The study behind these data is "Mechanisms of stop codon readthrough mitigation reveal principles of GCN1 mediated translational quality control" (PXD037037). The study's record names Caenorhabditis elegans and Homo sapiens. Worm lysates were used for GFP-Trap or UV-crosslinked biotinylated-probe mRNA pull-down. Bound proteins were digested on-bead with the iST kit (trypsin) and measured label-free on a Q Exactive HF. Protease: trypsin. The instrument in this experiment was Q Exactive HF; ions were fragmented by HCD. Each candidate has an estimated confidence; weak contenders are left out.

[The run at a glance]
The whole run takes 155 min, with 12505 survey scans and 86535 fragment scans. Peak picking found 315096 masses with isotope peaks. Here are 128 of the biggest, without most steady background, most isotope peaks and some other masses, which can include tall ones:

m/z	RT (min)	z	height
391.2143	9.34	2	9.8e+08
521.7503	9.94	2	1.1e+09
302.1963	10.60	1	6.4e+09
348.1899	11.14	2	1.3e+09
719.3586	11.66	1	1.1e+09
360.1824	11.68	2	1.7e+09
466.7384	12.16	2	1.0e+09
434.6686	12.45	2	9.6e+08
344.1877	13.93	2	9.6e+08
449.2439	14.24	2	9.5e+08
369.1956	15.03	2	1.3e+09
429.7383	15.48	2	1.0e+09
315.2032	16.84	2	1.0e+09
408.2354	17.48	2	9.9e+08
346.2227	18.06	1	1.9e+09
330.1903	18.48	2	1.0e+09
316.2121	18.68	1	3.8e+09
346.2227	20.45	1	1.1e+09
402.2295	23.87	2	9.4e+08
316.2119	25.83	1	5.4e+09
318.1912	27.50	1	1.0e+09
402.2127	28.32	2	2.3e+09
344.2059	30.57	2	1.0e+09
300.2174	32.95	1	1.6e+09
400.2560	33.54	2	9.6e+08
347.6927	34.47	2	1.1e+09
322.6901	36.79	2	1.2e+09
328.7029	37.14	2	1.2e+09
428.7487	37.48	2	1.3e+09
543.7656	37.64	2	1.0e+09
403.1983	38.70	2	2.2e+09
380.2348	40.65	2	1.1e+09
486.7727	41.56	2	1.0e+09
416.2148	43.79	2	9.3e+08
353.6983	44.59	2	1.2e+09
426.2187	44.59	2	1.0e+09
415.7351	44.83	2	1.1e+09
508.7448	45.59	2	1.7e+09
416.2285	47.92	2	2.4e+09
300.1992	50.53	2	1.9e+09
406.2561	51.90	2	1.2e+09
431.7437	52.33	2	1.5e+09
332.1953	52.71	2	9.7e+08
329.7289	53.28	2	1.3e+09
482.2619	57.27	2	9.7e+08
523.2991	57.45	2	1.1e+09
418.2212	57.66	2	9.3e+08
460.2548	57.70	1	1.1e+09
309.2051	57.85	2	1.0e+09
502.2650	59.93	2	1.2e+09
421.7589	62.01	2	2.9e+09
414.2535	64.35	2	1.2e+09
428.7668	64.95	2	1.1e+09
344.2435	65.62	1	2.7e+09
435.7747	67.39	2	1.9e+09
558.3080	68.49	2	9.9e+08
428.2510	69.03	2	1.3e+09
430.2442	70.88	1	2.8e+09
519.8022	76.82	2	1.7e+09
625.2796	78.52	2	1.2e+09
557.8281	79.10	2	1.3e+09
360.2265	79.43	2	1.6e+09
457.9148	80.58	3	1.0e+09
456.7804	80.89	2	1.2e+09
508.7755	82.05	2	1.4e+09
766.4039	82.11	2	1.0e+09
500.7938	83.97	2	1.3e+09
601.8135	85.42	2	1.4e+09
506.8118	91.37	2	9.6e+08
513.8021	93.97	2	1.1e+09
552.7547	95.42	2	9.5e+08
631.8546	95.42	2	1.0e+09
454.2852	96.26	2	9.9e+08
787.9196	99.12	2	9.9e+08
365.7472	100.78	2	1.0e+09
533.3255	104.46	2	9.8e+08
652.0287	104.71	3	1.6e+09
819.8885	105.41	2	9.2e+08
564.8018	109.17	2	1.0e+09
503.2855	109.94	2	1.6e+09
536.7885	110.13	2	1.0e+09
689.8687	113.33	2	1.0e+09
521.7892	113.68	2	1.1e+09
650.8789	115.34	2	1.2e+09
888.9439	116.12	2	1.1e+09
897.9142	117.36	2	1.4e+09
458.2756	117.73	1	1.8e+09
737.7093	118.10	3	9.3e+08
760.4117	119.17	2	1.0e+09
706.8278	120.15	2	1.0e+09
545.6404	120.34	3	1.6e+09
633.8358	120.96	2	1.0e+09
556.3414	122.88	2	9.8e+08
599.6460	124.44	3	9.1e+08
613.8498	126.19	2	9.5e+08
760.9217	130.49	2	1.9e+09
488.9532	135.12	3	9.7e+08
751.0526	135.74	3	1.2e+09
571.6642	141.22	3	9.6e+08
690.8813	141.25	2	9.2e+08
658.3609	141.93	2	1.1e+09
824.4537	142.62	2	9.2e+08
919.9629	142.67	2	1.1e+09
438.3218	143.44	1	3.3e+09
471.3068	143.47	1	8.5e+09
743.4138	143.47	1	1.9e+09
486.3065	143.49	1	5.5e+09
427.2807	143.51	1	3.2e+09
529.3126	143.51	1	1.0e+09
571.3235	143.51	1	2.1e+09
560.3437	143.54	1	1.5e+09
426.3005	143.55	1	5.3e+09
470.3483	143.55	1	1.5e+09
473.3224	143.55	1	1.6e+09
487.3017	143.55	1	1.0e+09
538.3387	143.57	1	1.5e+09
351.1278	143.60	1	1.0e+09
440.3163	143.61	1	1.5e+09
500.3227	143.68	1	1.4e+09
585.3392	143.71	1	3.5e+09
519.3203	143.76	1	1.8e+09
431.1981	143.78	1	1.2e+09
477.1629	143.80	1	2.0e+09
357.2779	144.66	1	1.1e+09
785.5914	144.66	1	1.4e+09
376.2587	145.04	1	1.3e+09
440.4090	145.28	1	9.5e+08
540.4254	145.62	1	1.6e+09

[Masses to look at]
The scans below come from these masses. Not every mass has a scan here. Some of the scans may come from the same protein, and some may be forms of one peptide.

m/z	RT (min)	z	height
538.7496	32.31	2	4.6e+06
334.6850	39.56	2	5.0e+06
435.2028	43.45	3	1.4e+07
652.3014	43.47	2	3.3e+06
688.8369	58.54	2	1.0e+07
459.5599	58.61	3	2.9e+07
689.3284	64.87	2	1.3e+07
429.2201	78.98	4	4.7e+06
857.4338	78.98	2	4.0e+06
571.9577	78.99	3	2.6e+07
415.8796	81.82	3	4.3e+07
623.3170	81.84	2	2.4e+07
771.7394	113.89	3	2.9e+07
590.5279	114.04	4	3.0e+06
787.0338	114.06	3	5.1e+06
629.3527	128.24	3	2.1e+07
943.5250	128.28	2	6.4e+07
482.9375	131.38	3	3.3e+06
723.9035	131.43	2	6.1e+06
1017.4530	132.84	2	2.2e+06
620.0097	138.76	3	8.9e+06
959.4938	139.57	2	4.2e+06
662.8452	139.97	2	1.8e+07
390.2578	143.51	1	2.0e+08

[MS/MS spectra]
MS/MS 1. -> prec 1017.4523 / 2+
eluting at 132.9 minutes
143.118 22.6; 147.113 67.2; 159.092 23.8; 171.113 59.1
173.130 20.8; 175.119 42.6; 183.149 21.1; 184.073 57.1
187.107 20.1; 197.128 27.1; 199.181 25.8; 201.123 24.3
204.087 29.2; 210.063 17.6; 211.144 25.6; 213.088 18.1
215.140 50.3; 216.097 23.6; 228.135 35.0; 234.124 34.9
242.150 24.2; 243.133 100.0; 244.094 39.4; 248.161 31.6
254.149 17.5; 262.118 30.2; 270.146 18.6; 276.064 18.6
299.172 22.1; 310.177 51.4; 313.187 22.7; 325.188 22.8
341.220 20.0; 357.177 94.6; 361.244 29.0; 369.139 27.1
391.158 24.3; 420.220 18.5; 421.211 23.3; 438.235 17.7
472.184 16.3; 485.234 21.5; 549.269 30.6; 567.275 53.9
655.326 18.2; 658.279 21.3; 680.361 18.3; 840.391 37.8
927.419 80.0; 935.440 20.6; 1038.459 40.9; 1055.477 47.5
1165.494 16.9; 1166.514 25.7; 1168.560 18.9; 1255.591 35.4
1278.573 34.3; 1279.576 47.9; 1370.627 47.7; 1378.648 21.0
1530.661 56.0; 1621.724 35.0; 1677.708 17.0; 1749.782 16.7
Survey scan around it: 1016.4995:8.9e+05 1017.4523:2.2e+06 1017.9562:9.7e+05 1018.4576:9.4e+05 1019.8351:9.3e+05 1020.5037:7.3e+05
Peptide: LENFC[+57.0215]DSIQSC[+57.0215]IEQYK - firm, 99%
From: RING-type domain-containing protein (rcs-1, A8WFJ8)
Marked peaks: {"147.113": "y1", "173.130": "internal SI-CO", "201.123": "internal SI", "215.140": "a2", "216.097": "internal QS", "234.124": "internal NF-CO", "242.150": "internal IQ", "243.133": "b2", "244.094": "internal EN", "262.118": "internal NF", "276.064": "internal C[+57.0215]D", "310.177": "y2", "357.177": "b3", "391.158": "internal ENF", "420.220": "y3-H2O", "421.211": "y3-NH3", "438.235": "y3", "549.269": "y4-H2O", "567.275": "y4", "680.361": "y5", "840.391": "y6", "927.419": "y7", "1038.459": "y8-NH3", "1055.477": "y8", "1168.560": "y9", "1255.591": "y10", "1370.627": "y11", "1530.661": "y12", "1677.708": "y13"}

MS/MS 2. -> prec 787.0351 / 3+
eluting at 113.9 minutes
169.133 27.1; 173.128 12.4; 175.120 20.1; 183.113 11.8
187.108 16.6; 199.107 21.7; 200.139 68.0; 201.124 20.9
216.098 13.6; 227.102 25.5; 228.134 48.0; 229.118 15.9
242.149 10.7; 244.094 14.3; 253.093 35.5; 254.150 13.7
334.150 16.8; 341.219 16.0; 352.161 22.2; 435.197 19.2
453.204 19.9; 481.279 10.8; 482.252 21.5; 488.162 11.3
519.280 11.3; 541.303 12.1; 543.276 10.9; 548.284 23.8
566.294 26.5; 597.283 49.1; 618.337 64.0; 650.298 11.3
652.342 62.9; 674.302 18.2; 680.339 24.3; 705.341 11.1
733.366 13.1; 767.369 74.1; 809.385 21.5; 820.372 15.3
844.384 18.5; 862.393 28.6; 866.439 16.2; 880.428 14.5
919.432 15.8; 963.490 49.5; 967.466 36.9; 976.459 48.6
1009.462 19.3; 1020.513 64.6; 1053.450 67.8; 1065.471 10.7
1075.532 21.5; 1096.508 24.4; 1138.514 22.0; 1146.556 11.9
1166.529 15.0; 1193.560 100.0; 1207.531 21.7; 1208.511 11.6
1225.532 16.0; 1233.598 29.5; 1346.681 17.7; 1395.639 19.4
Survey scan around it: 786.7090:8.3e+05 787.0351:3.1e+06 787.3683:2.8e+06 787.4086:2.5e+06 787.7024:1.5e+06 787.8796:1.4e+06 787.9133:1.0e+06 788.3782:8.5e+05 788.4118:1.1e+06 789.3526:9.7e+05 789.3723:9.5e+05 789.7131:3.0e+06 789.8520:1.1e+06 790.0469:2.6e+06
Peptide: HDVTINEEDLPESFDWREK - firm, 99%
From: Cathepsin F (tag-196, O16454)
Marked peaks: {"253.093": "b2", "334.150": "b3-H2O", "352.161": "b3", "435.197": "b4-H2O", "453.204": "b4", "488.162": "internal NEED", "548.284": "b5-H2O", "566.294": "b5", "597.283": "y9 2+", "618.337": "y4", "652.342": "a6", "680.339": "b6", "733.366": "y5", "809.385": "b7", "880.428": "y6", "967.466": "y7", "1053.450": "b9", "1096.508": "y8", "1166.529": "b10", "1193.560": "y9"}
Likely co-fragmented peptide: NILSAVGVDADAETAK, charge 2, m/z 787.41; its peaks: b2 228.134, b3 341.219, y5 519.280, y7 705.341, y8 820.372, y9 919.432, y10 976.459, y11 1075.532, y13 1233.598, y14 1346.681

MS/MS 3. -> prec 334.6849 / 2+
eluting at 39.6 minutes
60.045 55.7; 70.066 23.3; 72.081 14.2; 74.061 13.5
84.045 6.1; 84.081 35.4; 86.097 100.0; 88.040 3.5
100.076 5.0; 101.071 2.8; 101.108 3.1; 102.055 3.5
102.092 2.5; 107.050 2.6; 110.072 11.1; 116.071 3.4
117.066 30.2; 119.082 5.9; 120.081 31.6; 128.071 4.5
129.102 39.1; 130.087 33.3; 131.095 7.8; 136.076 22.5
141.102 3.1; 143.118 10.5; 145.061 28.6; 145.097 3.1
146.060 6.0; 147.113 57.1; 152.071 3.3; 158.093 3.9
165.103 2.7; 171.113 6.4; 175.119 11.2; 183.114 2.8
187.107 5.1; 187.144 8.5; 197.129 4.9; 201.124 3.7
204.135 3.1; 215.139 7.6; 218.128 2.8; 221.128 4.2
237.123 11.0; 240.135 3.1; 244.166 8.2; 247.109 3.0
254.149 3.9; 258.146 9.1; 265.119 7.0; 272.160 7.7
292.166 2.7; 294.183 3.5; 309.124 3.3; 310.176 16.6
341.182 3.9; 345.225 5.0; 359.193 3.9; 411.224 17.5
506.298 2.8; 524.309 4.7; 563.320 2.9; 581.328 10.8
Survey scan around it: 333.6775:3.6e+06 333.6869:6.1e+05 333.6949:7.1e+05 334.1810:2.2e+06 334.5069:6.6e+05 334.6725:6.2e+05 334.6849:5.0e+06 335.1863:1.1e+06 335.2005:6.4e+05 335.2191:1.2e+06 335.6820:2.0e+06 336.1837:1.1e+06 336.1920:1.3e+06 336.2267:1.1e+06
Peptide: unassigned

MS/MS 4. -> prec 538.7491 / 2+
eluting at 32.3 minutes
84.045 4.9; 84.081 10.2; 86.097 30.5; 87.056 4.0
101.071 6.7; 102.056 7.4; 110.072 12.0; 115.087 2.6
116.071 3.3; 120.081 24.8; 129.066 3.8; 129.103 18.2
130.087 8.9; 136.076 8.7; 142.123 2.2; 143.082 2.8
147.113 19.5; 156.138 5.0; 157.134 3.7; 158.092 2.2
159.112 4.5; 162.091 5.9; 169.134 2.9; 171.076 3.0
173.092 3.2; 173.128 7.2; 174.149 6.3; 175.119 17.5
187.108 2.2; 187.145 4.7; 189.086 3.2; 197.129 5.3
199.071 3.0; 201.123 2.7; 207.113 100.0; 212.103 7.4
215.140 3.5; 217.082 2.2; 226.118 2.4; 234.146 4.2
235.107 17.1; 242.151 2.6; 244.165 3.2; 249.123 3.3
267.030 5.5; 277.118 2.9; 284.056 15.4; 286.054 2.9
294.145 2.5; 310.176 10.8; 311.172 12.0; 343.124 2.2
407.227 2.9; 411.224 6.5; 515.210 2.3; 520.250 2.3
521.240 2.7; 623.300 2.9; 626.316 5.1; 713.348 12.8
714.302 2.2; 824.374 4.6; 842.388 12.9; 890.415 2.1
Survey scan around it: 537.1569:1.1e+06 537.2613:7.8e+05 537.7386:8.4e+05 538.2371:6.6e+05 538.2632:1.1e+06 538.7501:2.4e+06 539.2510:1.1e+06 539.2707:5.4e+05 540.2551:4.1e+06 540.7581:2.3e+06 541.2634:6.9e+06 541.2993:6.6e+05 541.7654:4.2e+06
Peptide: SFESSGATYK - firm, 99%
From: RING-type domain-containing protein (rcs-1, A8WFJ8)
Marked peaks: {"84.045": "imm E-H2O", "84.081": "imm K-NH3", "101.071": "internal GA-CO", "102.056": "imm E", "120.081": "imm F", "129.066": "internal GA", "129.103": "y1-H2O", "130.087": "y1-NH3", "136.076": "imm Y", "147.113": "y1", "173.092": "internal AT", "189.086": "internal ES-CO", "199.071": "internal ES-H2O", "207.113": "a2", "217.082": "internal ES", "235.107": "b2", "249.123": "internal FE-CO", "277.118": "internal FE", "310.176": "y2", "411.224": "y3", "626.316": "y6", "713.348": "y7", "824.374": "y8-H2O", "842.388": "y8"}

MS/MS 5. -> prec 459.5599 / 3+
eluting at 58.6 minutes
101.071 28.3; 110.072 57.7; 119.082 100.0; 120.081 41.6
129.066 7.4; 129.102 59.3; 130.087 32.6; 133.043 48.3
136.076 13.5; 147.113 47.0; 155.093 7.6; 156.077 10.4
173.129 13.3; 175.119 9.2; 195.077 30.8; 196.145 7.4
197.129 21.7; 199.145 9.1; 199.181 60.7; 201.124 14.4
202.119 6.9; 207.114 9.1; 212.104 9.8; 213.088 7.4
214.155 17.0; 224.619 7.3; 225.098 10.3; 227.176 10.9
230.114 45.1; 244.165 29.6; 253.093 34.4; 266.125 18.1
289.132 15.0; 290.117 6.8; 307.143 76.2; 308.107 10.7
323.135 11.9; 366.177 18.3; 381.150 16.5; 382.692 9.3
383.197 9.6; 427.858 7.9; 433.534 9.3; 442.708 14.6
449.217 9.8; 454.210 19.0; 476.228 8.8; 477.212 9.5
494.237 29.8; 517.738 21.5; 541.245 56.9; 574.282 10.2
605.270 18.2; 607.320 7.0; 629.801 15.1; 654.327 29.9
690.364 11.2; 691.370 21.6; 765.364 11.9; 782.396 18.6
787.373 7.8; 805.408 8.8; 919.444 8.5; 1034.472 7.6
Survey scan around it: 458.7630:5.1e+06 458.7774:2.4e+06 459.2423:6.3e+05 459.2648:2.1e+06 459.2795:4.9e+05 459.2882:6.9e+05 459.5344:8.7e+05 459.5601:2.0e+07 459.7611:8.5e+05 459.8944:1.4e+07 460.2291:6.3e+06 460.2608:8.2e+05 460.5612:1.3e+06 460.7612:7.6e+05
Peptide: TQIDHQISFC[+57.0215]K - firm, 99%
From: Nematode cuticle collagen N-terminal domain-containing protein (col-95, Q86MP1)
Marked peaks: {"101.071": "imm Q", "110.072": "imm H", "120.081": "imm F", "129.102": "y1-H2O", "130.087": "y1-NH3", "133.043": "imm C(cam)", "147.113": "y1", "202.119": "a2", "212.104": "b2-H2O", "213.088": "b2-NH3", "230.114": "b2", "289.132": "y2-H2O", "290.117": "y2-NH3", "307.143": "y2", "366.177": "internal IDH", "381.150": "internal DHQ", "382.692": "y6-H2O 2+", "454.210": "y3", "494.237": "internal QIDH", "517.738": "y8 2+", "541.245": "y4", "574.282": "y9 2+", "629.801": "y10-NH3 2+", "654.327": "y5", "765.364": "y6-NH3", "919.444": "y7", "1034.472": "y8"}

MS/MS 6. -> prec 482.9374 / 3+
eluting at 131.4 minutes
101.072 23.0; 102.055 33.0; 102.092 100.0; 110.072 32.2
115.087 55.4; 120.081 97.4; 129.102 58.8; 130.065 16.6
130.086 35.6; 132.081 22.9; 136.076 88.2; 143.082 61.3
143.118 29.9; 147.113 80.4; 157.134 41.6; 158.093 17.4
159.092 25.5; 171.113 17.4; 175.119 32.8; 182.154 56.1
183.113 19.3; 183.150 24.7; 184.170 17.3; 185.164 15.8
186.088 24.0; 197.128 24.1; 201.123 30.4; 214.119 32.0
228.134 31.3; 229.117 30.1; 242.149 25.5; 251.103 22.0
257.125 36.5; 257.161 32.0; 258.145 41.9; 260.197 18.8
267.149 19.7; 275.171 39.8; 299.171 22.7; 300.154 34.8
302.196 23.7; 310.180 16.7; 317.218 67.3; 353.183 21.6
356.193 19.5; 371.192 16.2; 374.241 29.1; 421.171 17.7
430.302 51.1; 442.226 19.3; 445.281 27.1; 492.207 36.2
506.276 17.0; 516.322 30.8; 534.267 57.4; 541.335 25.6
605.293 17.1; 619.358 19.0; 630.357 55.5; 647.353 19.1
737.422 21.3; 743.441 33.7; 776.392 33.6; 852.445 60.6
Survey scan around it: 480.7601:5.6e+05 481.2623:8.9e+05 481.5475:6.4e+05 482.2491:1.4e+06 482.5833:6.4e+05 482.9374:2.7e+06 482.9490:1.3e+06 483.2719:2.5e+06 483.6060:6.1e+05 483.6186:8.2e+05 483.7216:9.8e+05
Peptide: AAAIDYVLNAAVQK - firm, 99%
From: Uncharacterized protein E02H1.5 (E02H1.5, Q09526)
Marked peaks: {"101.072": "imm Q", "115.087": "a2", "129.102": "y1-H2O", "130.086": "y1-NH3", "136.076": "imm Y", "143.082": "b2", "147.113": "y1", "214.119": "b3", "242.149": "internal AAV", "257.125": "internal NAA", "257.161": "y2-H2O", "258.145": "y2-NH3", "275.171": "y2", "299.171": "internal LNA", "300.154": "internal AID", "356.193": "internal NAAV", "371.192": "internal AAID", "374.241": "y3", "442.226": "b5", "445.281": "y4", "605.293": "b6", "630.357": "y6", "743.441": "y7"}

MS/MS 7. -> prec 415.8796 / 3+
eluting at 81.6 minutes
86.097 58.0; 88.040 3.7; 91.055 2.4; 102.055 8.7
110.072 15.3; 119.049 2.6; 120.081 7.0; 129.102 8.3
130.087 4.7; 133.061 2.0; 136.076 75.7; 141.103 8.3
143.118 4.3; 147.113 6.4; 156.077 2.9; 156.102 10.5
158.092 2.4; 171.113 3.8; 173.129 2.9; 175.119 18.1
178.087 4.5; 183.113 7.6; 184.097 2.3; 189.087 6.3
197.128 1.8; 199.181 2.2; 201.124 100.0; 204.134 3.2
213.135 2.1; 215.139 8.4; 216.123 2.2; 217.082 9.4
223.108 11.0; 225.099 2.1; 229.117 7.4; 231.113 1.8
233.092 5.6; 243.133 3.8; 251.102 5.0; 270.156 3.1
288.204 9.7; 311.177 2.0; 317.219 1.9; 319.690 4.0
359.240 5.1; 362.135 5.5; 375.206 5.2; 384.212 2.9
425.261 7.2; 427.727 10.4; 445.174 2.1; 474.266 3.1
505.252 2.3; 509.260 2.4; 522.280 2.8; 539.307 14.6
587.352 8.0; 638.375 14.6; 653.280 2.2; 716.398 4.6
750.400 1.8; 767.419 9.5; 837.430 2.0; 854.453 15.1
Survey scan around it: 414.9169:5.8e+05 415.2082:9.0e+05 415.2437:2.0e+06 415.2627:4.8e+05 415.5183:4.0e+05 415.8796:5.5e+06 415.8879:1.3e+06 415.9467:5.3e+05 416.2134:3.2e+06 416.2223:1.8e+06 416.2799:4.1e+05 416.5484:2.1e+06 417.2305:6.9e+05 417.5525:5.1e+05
Peptide: DIYSEVNHIR - firm, 99%
From: Nematode cuticle collagen N-terminal domain-containing protein (col-95, Q86MP1)
Marked peaks: {"86.097": "imm L/I", "88.040": "a1", "102.055": "imm E", "110.072": "imm H", "136.076": "imm Y", "158.092": "y1-NH3", "175.119": "y1", "189.087": "internal SE-CO", "201.124": "a2", "213.135": "y3 2+", "217.082": "internal SE", "223.108": "internal YS-CO", "229.117": "b2", "233.092": "internal YS-H2O", "251.102": "internal YS", "270.156": "y4 2+", "288.204": "y2", "311.177": "y5-NH3 2+", "319.690": "y5 2+", "375.206": "y6-H2O 2+", "384.212": "y6 2+", "425.261": "y3", "427.727": "y7 2+", "509.260": "y8 2+", "522.280": "y4-NH3", "539.307": "y4", "638.375": "y5", "767.419": "y6", "837.430": "y7-NH3", "854.453": "y7"}

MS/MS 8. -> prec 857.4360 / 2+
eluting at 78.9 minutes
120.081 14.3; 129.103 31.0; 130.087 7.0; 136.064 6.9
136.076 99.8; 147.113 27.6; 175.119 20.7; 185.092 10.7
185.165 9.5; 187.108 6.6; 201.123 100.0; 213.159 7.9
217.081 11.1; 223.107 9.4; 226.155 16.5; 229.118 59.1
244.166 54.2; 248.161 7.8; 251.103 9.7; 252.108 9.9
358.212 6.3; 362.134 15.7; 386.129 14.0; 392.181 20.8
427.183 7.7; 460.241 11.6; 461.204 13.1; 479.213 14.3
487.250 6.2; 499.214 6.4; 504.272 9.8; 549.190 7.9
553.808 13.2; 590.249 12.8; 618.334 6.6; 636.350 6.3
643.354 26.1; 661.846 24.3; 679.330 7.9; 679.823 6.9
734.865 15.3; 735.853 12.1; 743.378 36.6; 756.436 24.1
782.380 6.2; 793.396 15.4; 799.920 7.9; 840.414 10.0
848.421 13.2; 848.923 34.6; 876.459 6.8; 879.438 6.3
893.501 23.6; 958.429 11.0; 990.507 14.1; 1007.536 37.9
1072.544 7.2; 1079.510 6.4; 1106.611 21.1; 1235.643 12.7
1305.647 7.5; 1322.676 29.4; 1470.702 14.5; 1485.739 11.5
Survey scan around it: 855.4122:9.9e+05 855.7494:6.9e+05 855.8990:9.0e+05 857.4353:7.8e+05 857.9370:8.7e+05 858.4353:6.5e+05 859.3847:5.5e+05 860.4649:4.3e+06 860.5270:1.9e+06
Against scan 7, this peptide measures about 468.24 Da heavier. Recurring here: that scan's b2. Moved by the same mass, divided by the ion's charge: that scan's y1 to 643.354 (y5 here), y2 to 756.436 (y6 here), y3 to 893.501 (y7 here), y4 to 1007.536 (y8 here), y4 2+ to 504.272 (y8 2+ here).
Peptide: DIYSEVNHIRENPK - firm, 99%
From: Nematode cuticle collagen N-terminal domain-containing protein (col-95, Q86MP1)
Marked peaks: {"129.103": "y1-H2O", "130.087": "y1-NH3", "136.076": "imm Y", "147.113": "y1", "201.123": "a2", "217.081": "internal SE", "223.107": "internal YS-CO", "226.155": "y2-H2O", "229.118": "b2", "244.166": "y2", "251.103": "internal YS", "252.108": "internal NH", "358.212": "y3", "392.181": "b3", "461.204": "b4-H2O", "479.213": "b4", "487.250": "y4", "504.272": "y8 2+", "553.808": "y9 2+", "590.249": "b5-H2O", "618.334": "y10 2+", "643.354": "y5", "661.846": "y11 2+", "734.865": "y12-NH3 2+", "735.853": "b12 2+", "743.378": "y12 2+", "756.436": "y6", "799.920": "y13 2+", "848.421": "prec-H2O 2+", "848.923": "prec-NH3 2+", "876.459": "y7-NH3", "893.501": "y7", "958.429": "b8", "990.507": "y8-NH3", "1007.536": "y8", "1106.611": "y9", "1235.643": "y10", "1305.647": "y11-NH3", "1322.676": "y11", "1470.702": "b12", "1485.739": "y12"}

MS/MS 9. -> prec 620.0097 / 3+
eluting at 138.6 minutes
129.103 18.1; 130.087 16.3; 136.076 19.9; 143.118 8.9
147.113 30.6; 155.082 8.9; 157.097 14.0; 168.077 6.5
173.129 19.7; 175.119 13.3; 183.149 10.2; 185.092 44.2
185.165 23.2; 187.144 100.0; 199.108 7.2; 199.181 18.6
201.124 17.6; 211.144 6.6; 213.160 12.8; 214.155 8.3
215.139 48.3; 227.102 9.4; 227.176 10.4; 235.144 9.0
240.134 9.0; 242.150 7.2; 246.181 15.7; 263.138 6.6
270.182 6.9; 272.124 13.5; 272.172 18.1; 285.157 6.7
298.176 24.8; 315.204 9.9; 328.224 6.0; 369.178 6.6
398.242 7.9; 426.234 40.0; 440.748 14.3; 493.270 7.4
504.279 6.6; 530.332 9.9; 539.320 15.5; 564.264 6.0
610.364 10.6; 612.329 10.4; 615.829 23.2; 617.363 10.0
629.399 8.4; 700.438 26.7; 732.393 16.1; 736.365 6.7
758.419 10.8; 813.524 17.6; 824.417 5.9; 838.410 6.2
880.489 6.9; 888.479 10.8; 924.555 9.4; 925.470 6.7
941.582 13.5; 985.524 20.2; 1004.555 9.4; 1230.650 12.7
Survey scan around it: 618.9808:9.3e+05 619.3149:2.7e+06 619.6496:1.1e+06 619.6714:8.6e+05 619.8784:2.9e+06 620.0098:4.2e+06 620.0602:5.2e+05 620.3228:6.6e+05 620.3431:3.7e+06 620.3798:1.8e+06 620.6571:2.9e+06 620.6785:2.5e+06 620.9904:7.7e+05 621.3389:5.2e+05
Peptide: TLIVSNPEFVHEVFVK - good, 90%
From: Putative cytochrome P450 CYP13A5 (cyp-13A5, Q27514)
Marked peaks: {"129.103": "y1-H2O", "130.087": "y1-NH3", "147.113": "y1", "187.144": "a2", "215.139": "b2", "246.181": "y2", "328.224": "b3", "615.829": "y10 2+", "758.419": "y6", "1004.555": "y8", "1230.650": "y10"}
Likely co-fragmented peptide: QITSISIEPGVDIEVTR, charge 3, m/z 619.67; its peaks: y1 175.119, b2 242.150, y4 504.279, y5 617.363, y6 732.393, y8 888.479, y9 985.524

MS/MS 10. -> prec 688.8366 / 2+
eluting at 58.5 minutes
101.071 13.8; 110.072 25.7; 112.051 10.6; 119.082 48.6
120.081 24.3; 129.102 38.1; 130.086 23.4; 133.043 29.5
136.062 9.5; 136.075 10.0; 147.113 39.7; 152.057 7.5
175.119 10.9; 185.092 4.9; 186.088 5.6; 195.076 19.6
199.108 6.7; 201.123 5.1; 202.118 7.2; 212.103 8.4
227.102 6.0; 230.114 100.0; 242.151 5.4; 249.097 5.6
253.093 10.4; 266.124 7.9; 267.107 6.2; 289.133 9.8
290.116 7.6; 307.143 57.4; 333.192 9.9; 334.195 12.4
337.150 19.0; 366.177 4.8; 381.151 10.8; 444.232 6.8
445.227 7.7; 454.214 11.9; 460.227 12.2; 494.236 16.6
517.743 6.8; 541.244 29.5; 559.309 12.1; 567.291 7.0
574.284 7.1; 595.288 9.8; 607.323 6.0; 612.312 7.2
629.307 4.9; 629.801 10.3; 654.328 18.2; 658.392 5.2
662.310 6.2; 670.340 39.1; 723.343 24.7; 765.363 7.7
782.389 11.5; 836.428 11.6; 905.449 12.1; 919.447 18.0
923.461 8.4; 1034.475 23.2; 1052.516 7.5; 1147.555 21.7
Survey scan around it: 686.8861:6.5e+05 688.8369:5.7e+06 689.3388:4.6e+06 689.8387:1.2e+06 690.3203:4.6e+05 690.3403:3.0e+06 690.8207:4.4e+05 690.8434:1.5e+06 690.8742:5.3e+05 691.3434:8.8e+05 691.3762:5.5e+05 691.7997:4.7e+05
Same neutral mass as scan 5, at another charge and at about the same time. The peaks in common include scan 5's y2, y3, y4, y5, y7, y8, y8 2+ and y9 2+.
Peptide: TQIDHQISFC[+57.0215]K - firm, 99%
From: Nematode cuticle collagen N-terminal domain-containing protein (col-95, Q86MP1)
Marked peaks: {"101.071": "imm Q", "110.072": "imm H", "120.081": "imm F", "129.102": "y1-H2O", "130.086": "y1-NH3", "133.043": "imm C(cam)", "147.113": "y1", "201.123": "internal IS", "202.118": "a2", "212.103": "b2-H2O", "230.114": "b2", "242.151": "internal QI", "253.093": "internal DH", "266.124": "internal HQ", "289.133": "y2-H2O", "290.116": "y2-NH3", "307.143": "y2", "366.177": "internal IDH", "381.151": "internal DHQ", "454.214": "y3", "460.227": "y7 2+", "494.236": "internal QIDH", "517.743": "y8 2+", "541.244": "y4", "567.291": "a5", "574.284": "y9 2+", "595.288": "b5", "629.307": "y10-H2O 2+", "629.801": "y10-NH3 2+", "654.328": "y5", "723.343": "b6", "765.363": "y6-NH3", "782.389": "y6", "836.428": "b7", "905.449": "b8-H2O", "919.447": "y7", "923.461": "b8", "1034.475": "y8", "1052.516": "b9-H2O", "1147.555": "y9"}

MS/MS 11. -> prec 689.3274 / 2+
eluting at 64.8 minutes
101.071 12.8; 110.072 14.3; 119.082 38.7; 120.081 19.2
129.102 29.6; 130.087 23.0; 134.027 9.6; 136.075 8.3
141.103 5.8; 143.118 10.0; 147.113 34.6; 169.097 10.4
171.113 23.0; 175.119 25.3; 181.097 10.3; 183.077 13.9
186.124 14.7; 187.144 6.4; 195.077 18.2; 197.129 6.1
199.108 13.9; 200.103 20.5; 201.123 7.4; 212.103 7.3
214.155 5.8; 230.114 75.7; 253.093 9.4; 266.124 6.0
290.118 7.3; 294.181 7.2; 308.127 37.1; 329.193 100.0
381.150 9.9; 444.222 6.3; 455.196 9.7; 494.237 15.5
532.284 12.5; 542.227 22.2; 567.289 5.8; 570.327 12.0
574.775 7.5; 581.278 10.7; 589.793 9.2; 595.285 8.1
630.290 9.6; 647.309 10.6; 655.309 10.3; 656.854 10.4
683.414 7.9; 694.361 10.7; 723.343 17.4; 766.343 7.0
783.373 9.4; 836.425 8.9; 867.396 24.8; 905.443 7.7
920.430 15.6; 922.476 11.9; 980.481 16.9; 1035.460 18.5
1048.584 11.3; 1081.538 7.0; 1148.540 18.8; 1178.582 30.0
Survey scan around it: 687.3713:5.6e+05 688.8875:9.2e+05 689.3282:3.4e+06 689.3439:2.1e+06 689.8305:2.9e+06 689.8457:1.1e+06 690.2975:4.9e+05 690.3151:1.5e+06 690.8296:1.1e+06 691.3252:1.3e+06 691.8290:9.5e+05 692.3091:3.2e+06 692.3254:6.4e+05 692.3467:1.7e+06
Peptide: no peptide assigned

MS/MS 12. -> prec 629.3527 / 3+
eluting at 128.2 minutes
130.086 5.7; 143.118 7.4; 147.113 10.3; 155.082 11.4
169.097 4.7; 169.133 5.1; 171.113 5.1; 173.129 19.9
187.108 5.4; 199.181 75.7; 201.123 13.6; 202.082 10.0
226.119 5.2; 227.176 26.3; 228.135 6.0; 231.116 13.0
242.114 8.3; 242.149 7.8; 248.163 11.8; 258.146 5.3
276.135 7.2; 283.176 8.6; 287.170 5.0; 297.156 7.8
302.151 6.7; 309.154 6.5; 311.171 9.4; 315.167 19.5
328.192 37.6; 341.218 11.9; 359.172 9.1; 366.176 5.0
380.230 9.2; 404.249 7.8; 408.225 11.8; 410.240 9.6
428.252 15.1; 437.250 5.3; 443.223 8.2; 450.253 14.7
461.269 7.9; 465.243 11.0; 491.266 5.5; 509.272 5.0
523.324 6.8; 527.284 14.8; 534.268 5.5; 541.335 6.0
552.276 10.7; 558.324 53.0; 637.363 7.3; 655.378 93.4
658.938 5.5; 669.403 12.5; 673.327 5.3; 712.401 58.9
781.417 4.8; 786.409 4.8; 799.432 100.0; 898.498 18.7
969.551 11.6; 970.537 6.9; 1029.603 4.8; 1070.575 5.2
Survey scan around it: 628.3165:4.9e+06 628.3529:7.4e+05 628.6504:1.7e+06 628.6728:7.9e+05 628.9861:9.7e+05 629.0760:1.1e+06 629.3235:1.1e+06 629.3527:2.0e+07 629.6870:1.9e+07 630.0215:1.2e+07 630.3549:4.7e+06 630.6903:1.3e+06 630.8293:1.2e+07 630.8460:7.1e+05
Peptide: LINSLQFTAVSGPPGGVTK - firm, 99%
From: Putative phospholipase B-like 1 (Y37D8A.2, Q9XWV2)
Marked peaks: {"130.086": "y1-NH3", "143.118": "internal AV-CO", "147.113": "y1", "155.082": "internal GP", "169.097": "internal VS-H2O", "171.113": "internal AV", "173.129": "internal SL-CO", "187.108": "internal VS", "199.181": "a2", "201.123": "internal SL", "202.082": "internal NS", "227.176": "b2", "228.135": "internal IN", "242.114": "internal SGP", "242.149": "internal LQ", "248.163": "y2", "258.146": "internal AVS", "276.135": "internal QF", "297.156": "internal INS-H2O", "309.154": "internal GPPG", "311.171": "internal PGGV", "315.167": "internal INS", "328.192": "y7 2+", "341.218": "b3", "404.249": "y4", "408.225": "internal PPGGV", "410.240": "b4-H2O", "428.252": "b4", "443.223": "internal NSLQ", "461.269": "y5", "509.272": "internal PPGGVT", "523.324": "b5-H2O", "527.284": "y12-NH3 2+", "541.335": "b5", "558.324": "y6", "637.363": "y7-H2O", "655.378": "y7", "669.403": "b6", "712.401": "y8", "781.417": "y9-H2O", "799.432": "y9", "898.498": "y10", "969.551": "y11", "970.537": "b9-H2O", "1070.575": "y12"}

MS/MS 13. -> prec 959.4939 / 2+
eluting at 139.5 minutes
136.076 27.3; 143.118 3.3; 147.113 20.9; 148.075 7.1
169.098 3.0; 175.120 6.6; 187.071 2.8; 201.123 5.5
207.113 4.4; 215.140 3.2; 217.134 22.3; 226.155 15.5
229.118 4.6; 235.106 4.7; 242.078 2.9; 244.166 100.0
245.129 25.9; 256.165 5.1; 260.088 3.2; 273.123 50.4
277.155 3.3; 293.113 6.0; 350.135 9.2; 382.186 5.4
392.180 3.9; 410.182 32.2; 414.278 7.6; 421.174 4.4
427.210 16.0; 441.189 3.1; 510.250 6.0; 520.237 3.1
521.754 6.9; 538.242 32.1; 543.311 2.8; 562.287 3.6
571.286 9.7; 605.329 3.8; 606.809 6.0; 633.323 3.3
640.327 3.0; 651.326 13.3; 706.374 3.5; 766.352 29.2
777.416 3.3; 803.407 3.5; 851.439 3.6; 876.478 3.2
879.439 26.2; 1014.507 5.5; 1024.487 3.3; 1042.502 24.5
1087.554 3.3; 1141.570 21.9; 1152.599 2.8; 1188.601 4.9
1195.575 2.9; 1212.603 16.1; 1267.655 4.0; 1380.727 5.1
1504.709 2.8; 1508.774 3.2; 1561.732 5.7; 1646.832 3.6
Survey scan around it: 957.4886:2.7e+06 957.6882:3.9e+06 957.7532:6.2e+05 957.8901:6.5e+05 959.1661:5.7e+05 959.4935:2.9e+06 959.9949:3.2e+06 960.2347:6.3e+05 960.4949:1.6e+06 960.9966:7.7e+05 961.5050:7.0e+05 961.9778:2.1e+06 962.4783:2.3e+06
Peptide: not identified

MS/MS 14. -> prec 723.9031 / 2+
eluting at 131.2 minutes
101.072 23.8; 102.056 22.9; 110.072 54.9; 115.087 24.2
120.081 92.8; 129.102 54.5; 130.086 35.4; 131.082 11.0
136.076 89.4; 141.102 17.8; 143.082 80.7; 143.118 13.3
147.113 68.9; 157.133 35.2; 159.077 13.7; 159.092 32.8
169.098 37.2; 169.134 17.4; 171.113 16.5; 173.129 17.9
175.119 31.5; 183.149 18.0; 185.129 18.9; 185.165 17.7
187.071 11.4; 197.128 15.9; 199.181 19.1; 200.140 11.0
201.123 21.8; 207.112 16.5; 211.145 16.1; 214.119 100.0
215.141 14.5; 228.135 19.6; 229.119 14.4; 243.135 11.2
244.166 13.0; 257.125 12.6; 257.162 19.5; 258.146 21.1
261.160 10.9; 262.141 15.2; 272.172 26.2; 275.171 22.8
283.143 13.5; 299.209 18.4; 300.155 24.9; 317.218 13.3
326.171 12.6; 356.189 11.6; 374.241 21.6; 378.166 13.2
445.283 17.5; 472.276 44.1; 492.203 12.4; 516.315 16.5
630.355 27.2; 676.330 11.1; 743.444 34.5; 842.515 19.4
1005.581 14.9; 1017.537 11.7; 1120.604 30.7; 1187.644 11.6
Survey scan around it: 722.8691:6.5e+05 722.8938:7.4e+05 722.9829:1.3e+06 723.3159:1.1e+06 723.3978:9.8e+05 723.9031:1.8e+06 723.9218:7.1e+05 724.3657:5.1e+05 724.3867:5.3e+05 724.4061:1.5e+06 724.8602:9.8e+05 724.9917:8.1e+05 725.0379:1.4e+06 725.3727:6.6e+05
The same neutral mass as scan 6, at another charge and at about the same time. The peaks in common include scan 6's b2, b3, y1, y2, y3, y4, y6 and y7.
Peptide: AAAIDYVLNAAVQK - firm, 99%
From: Uncharacterized protein E02H1.5 (E02H1.5, Q09526)
Marked peaks: {"101.072": "imm Q", "115.087": "a2", "129.102": "y1-H2O", "130.086": "y1-NH3", "136.076": "imm Y", "143.082": "b2", "147.113": "y1", "214.119": "b3", "257.125": "internal NAA", "257.162": "y2-H2O", "258.146": "y2-NH3", "275.171": "y2", "300.155": "internal AID", "374.241": "y3", "378.166": "internal DYV", "445.283": "y4", "516.315": "y5", "630.355": "y6", "743.444": "y7", "842.515": "y8", "1005.581": "y9", "1120.604": "y10"}

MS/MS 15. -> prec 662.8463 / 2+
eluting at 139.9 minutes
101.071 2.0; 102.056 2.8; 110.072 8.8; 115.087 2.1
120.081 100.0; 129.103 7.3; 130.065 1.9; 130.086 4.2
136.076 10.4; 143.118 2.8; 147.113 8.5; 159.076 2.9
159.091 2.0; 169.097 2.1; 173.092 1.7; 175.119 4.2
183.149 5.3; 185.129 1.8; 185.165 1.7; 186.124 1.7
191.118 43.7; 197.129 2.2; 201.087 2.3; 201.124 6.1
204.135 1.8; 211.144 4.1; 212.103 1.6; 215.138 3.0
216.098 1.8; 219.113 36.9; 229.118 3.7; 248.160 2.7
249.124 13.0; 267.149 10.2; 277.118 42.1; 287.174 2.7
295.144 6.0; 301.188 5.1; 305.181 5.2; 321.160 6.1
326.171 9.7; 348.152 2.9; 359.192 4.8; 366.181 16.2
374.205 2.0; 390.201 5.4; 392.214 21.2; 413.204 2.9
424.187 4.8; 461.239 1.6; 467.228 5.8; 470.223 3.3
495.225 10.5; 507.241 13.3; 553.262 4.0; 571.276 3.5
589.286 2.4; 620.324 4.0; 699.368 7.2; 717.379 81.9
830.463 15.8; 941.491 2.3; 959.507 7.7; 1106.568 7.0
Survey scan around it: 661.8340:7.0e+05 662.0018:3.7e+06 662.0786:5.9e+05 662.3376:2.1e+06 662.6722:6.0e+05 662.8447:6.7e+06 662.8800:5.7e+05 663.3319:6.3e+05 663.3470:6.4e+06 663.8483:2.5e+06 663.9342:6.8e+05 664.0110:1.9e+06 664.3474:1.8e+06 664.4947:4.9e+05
Peptide: AFFEIPLDSGTK - firm, 99%
From: Heat shock 70 kDa protein 13 (stc-1, Q20752)
Marked peaks: {"102.056": "imm E", "120.081": "imm F", "129.103": "y1-H2O", "130.086": "y1-NH3", "147.113": "y1", "159.076": "internal GT", "183.149": "internal IP-CO", "191.118": "a2", "201.124": "internal LD-CO", "211.144": "internal IP", "219.113": "b2", "229.118": "internal LD", "248.160": "y2", "249.124": "internal FE-CO", "267.149": "internal FF-CO", "277.118": "internal FE", "287.174": "y3-H2O", "295.144": "internal FF", "305.181": "y3", "326.171": "internal PLD", "359.192": "y7 2+", "366.181": "b3", "374.205": "y4-H2O", "390.201": "internal FEI", "392.214": "y4", "413.204": "internal PLDS", "424.187": "internal FFE", "467.228": "a4", "470.223": "internal PLDSG", "495.225": "b4", "507.241": "y5", "571.276": "internal PLDSGT", "620.324": "y6", "699.368": "y7-H2O", "717.379": "y7", "830.463": "y8", "941.491": "y9-H2O", "959.507": "y9", "1106.568": "y10"}

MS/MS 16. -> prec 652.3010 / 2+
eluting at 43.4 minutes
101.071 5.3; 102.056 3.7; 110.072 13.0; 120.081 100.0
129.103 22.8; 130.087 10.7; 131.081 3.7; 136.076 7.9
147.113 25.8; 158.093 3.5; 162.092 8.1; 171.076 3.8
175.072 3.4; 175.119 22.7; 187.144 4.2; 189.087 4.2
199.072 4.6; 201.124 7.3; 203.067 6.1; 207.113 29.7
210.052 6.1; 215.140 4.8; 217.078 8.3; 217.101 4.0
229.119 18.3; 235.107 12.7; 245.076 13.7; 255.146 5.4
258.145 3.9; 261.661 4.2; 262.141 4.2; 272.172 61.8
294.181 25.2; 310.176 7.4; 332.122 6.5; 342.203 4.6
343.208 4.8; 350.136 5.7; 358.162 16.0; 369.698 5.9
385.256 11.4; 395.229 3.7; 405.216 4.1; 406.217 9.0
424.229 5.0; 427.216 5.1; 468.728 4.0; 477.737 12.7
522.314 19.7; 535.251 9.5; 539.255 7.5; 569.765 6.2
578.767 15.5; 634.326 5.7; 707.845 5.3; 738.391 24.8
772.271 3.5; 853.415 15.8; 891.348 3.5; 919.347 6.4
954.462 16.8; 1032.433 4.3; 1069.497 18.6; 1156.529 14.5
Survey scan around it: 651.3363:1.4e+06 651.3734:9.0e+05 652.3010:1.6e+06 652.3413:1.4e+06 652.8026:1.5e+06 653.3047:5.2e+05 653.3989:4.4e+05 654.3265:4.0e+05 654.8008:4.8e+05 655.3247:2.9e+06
Peptide: FSDTDSEHIPR - firm, 99%
From: RING-type domain-containing protein (rcs-1, A8WFJ8)
Marked peaks: {"102.056": "imm E", "110.072": "imm H", "120.081": "imm F", "158.093": "y1-NH3", "175.072": "internal SD-CO", "175.119": "y1", "203.067": "internal SD", "207.113": "a2", "217.101": "b2-H2O", "235.107": "b2", "255.146": "y2-NH3", "272.172": "y2", "332.122": "b3-H2O", "350.136": "b3", "369.698": "y6 2+", "385.256": "y3", "427.216": "y7 2+", "468.728": "y8-H2O 2+", "477.737": "y8 2+", "522.314": "y4", "535.251": "y9 2+", "569.765": "y10-H2O 2+", "578.767": "y10 2+", "634.326": "y5-NH3", "738.391": "y6", "853.415": "y7", "891.348": "a8", "919.347": "b8", "954.462": "y8", "1032.433": "b9", "1069.497": "y9", "1156.529": "y10"}

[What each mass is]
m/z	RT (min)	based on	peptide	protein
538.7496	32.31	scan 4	SFESSGATYK	rcs-1
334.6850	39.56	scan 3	no label	-
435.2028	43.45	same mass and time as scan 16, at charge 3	FSDTDSEHIPR	rcs-1
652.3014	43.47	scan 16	FSDTDSEHIPR	rcs-1
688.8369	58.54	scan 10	TQIDHQISFC[+57.0215]K	col-95
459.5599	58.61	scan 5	TQIDHQISFC[+57.0215]K	col-95
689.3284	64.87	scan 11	no label	-
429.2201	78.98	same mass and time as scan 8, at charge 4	DIYSEVNHIRENPK	col-95
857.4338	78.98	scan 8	DIYSEVNHIRENPK	col-95
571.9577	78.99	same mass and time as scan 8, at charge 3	DIYSEVNHIRENPK	col-95
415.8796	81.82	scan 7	DIYSEVNHIR	col-95
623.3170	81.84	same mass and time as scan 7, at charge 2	DIYSEVNHIR	col-95
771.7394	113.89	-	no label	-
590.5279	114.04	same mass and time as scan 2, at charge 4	HDVTINEEDLPESFDWREK	tag-196
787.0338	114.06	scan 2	HDVTINEEDLPESFDWREK	tag-196
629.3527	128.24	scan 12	LINSLQFTAVSGPPGGVTK	Y37D8A.2
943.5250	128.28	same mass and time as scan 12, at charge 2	LINSLQFTAVSGPPGGVTK	Y37D8A.2
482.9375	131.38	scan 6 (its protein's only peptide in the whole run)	AAAIDYVLNAAVQK	E02H1.5 (rests on one peptide)
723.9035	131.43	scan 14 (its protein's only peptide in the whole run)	AAAIDYVLNAAVQK	E02H1.5 (rests on one peptide)
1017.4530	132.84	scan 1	LENFC[+57.0215]DSIQSC[+57.0215]IEQYK	rcs-1
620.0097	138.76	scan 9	TLIVSNPEFVHEVFVK	cyp-13A5
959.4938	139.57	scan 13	no label	-
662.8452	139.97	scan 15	AFFEIPLDSGTK	stc-1
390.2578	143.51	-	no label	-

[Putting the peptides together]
- Scans 1, 4 and 16: 3 peptides of RING-type domain-containing protein (rcs-1, A8WFJ8). These scans cover residues 13-23, 157-172 and 177-186 of its 302 residues.
- Scans 5, 7, 8 and 10: 3 peptides of Nematode cuticle collagen N-terminal domain-containing protein (col-95, Q86MP1). These scans cover residues 44-54 and 59-72 of its 309 residues.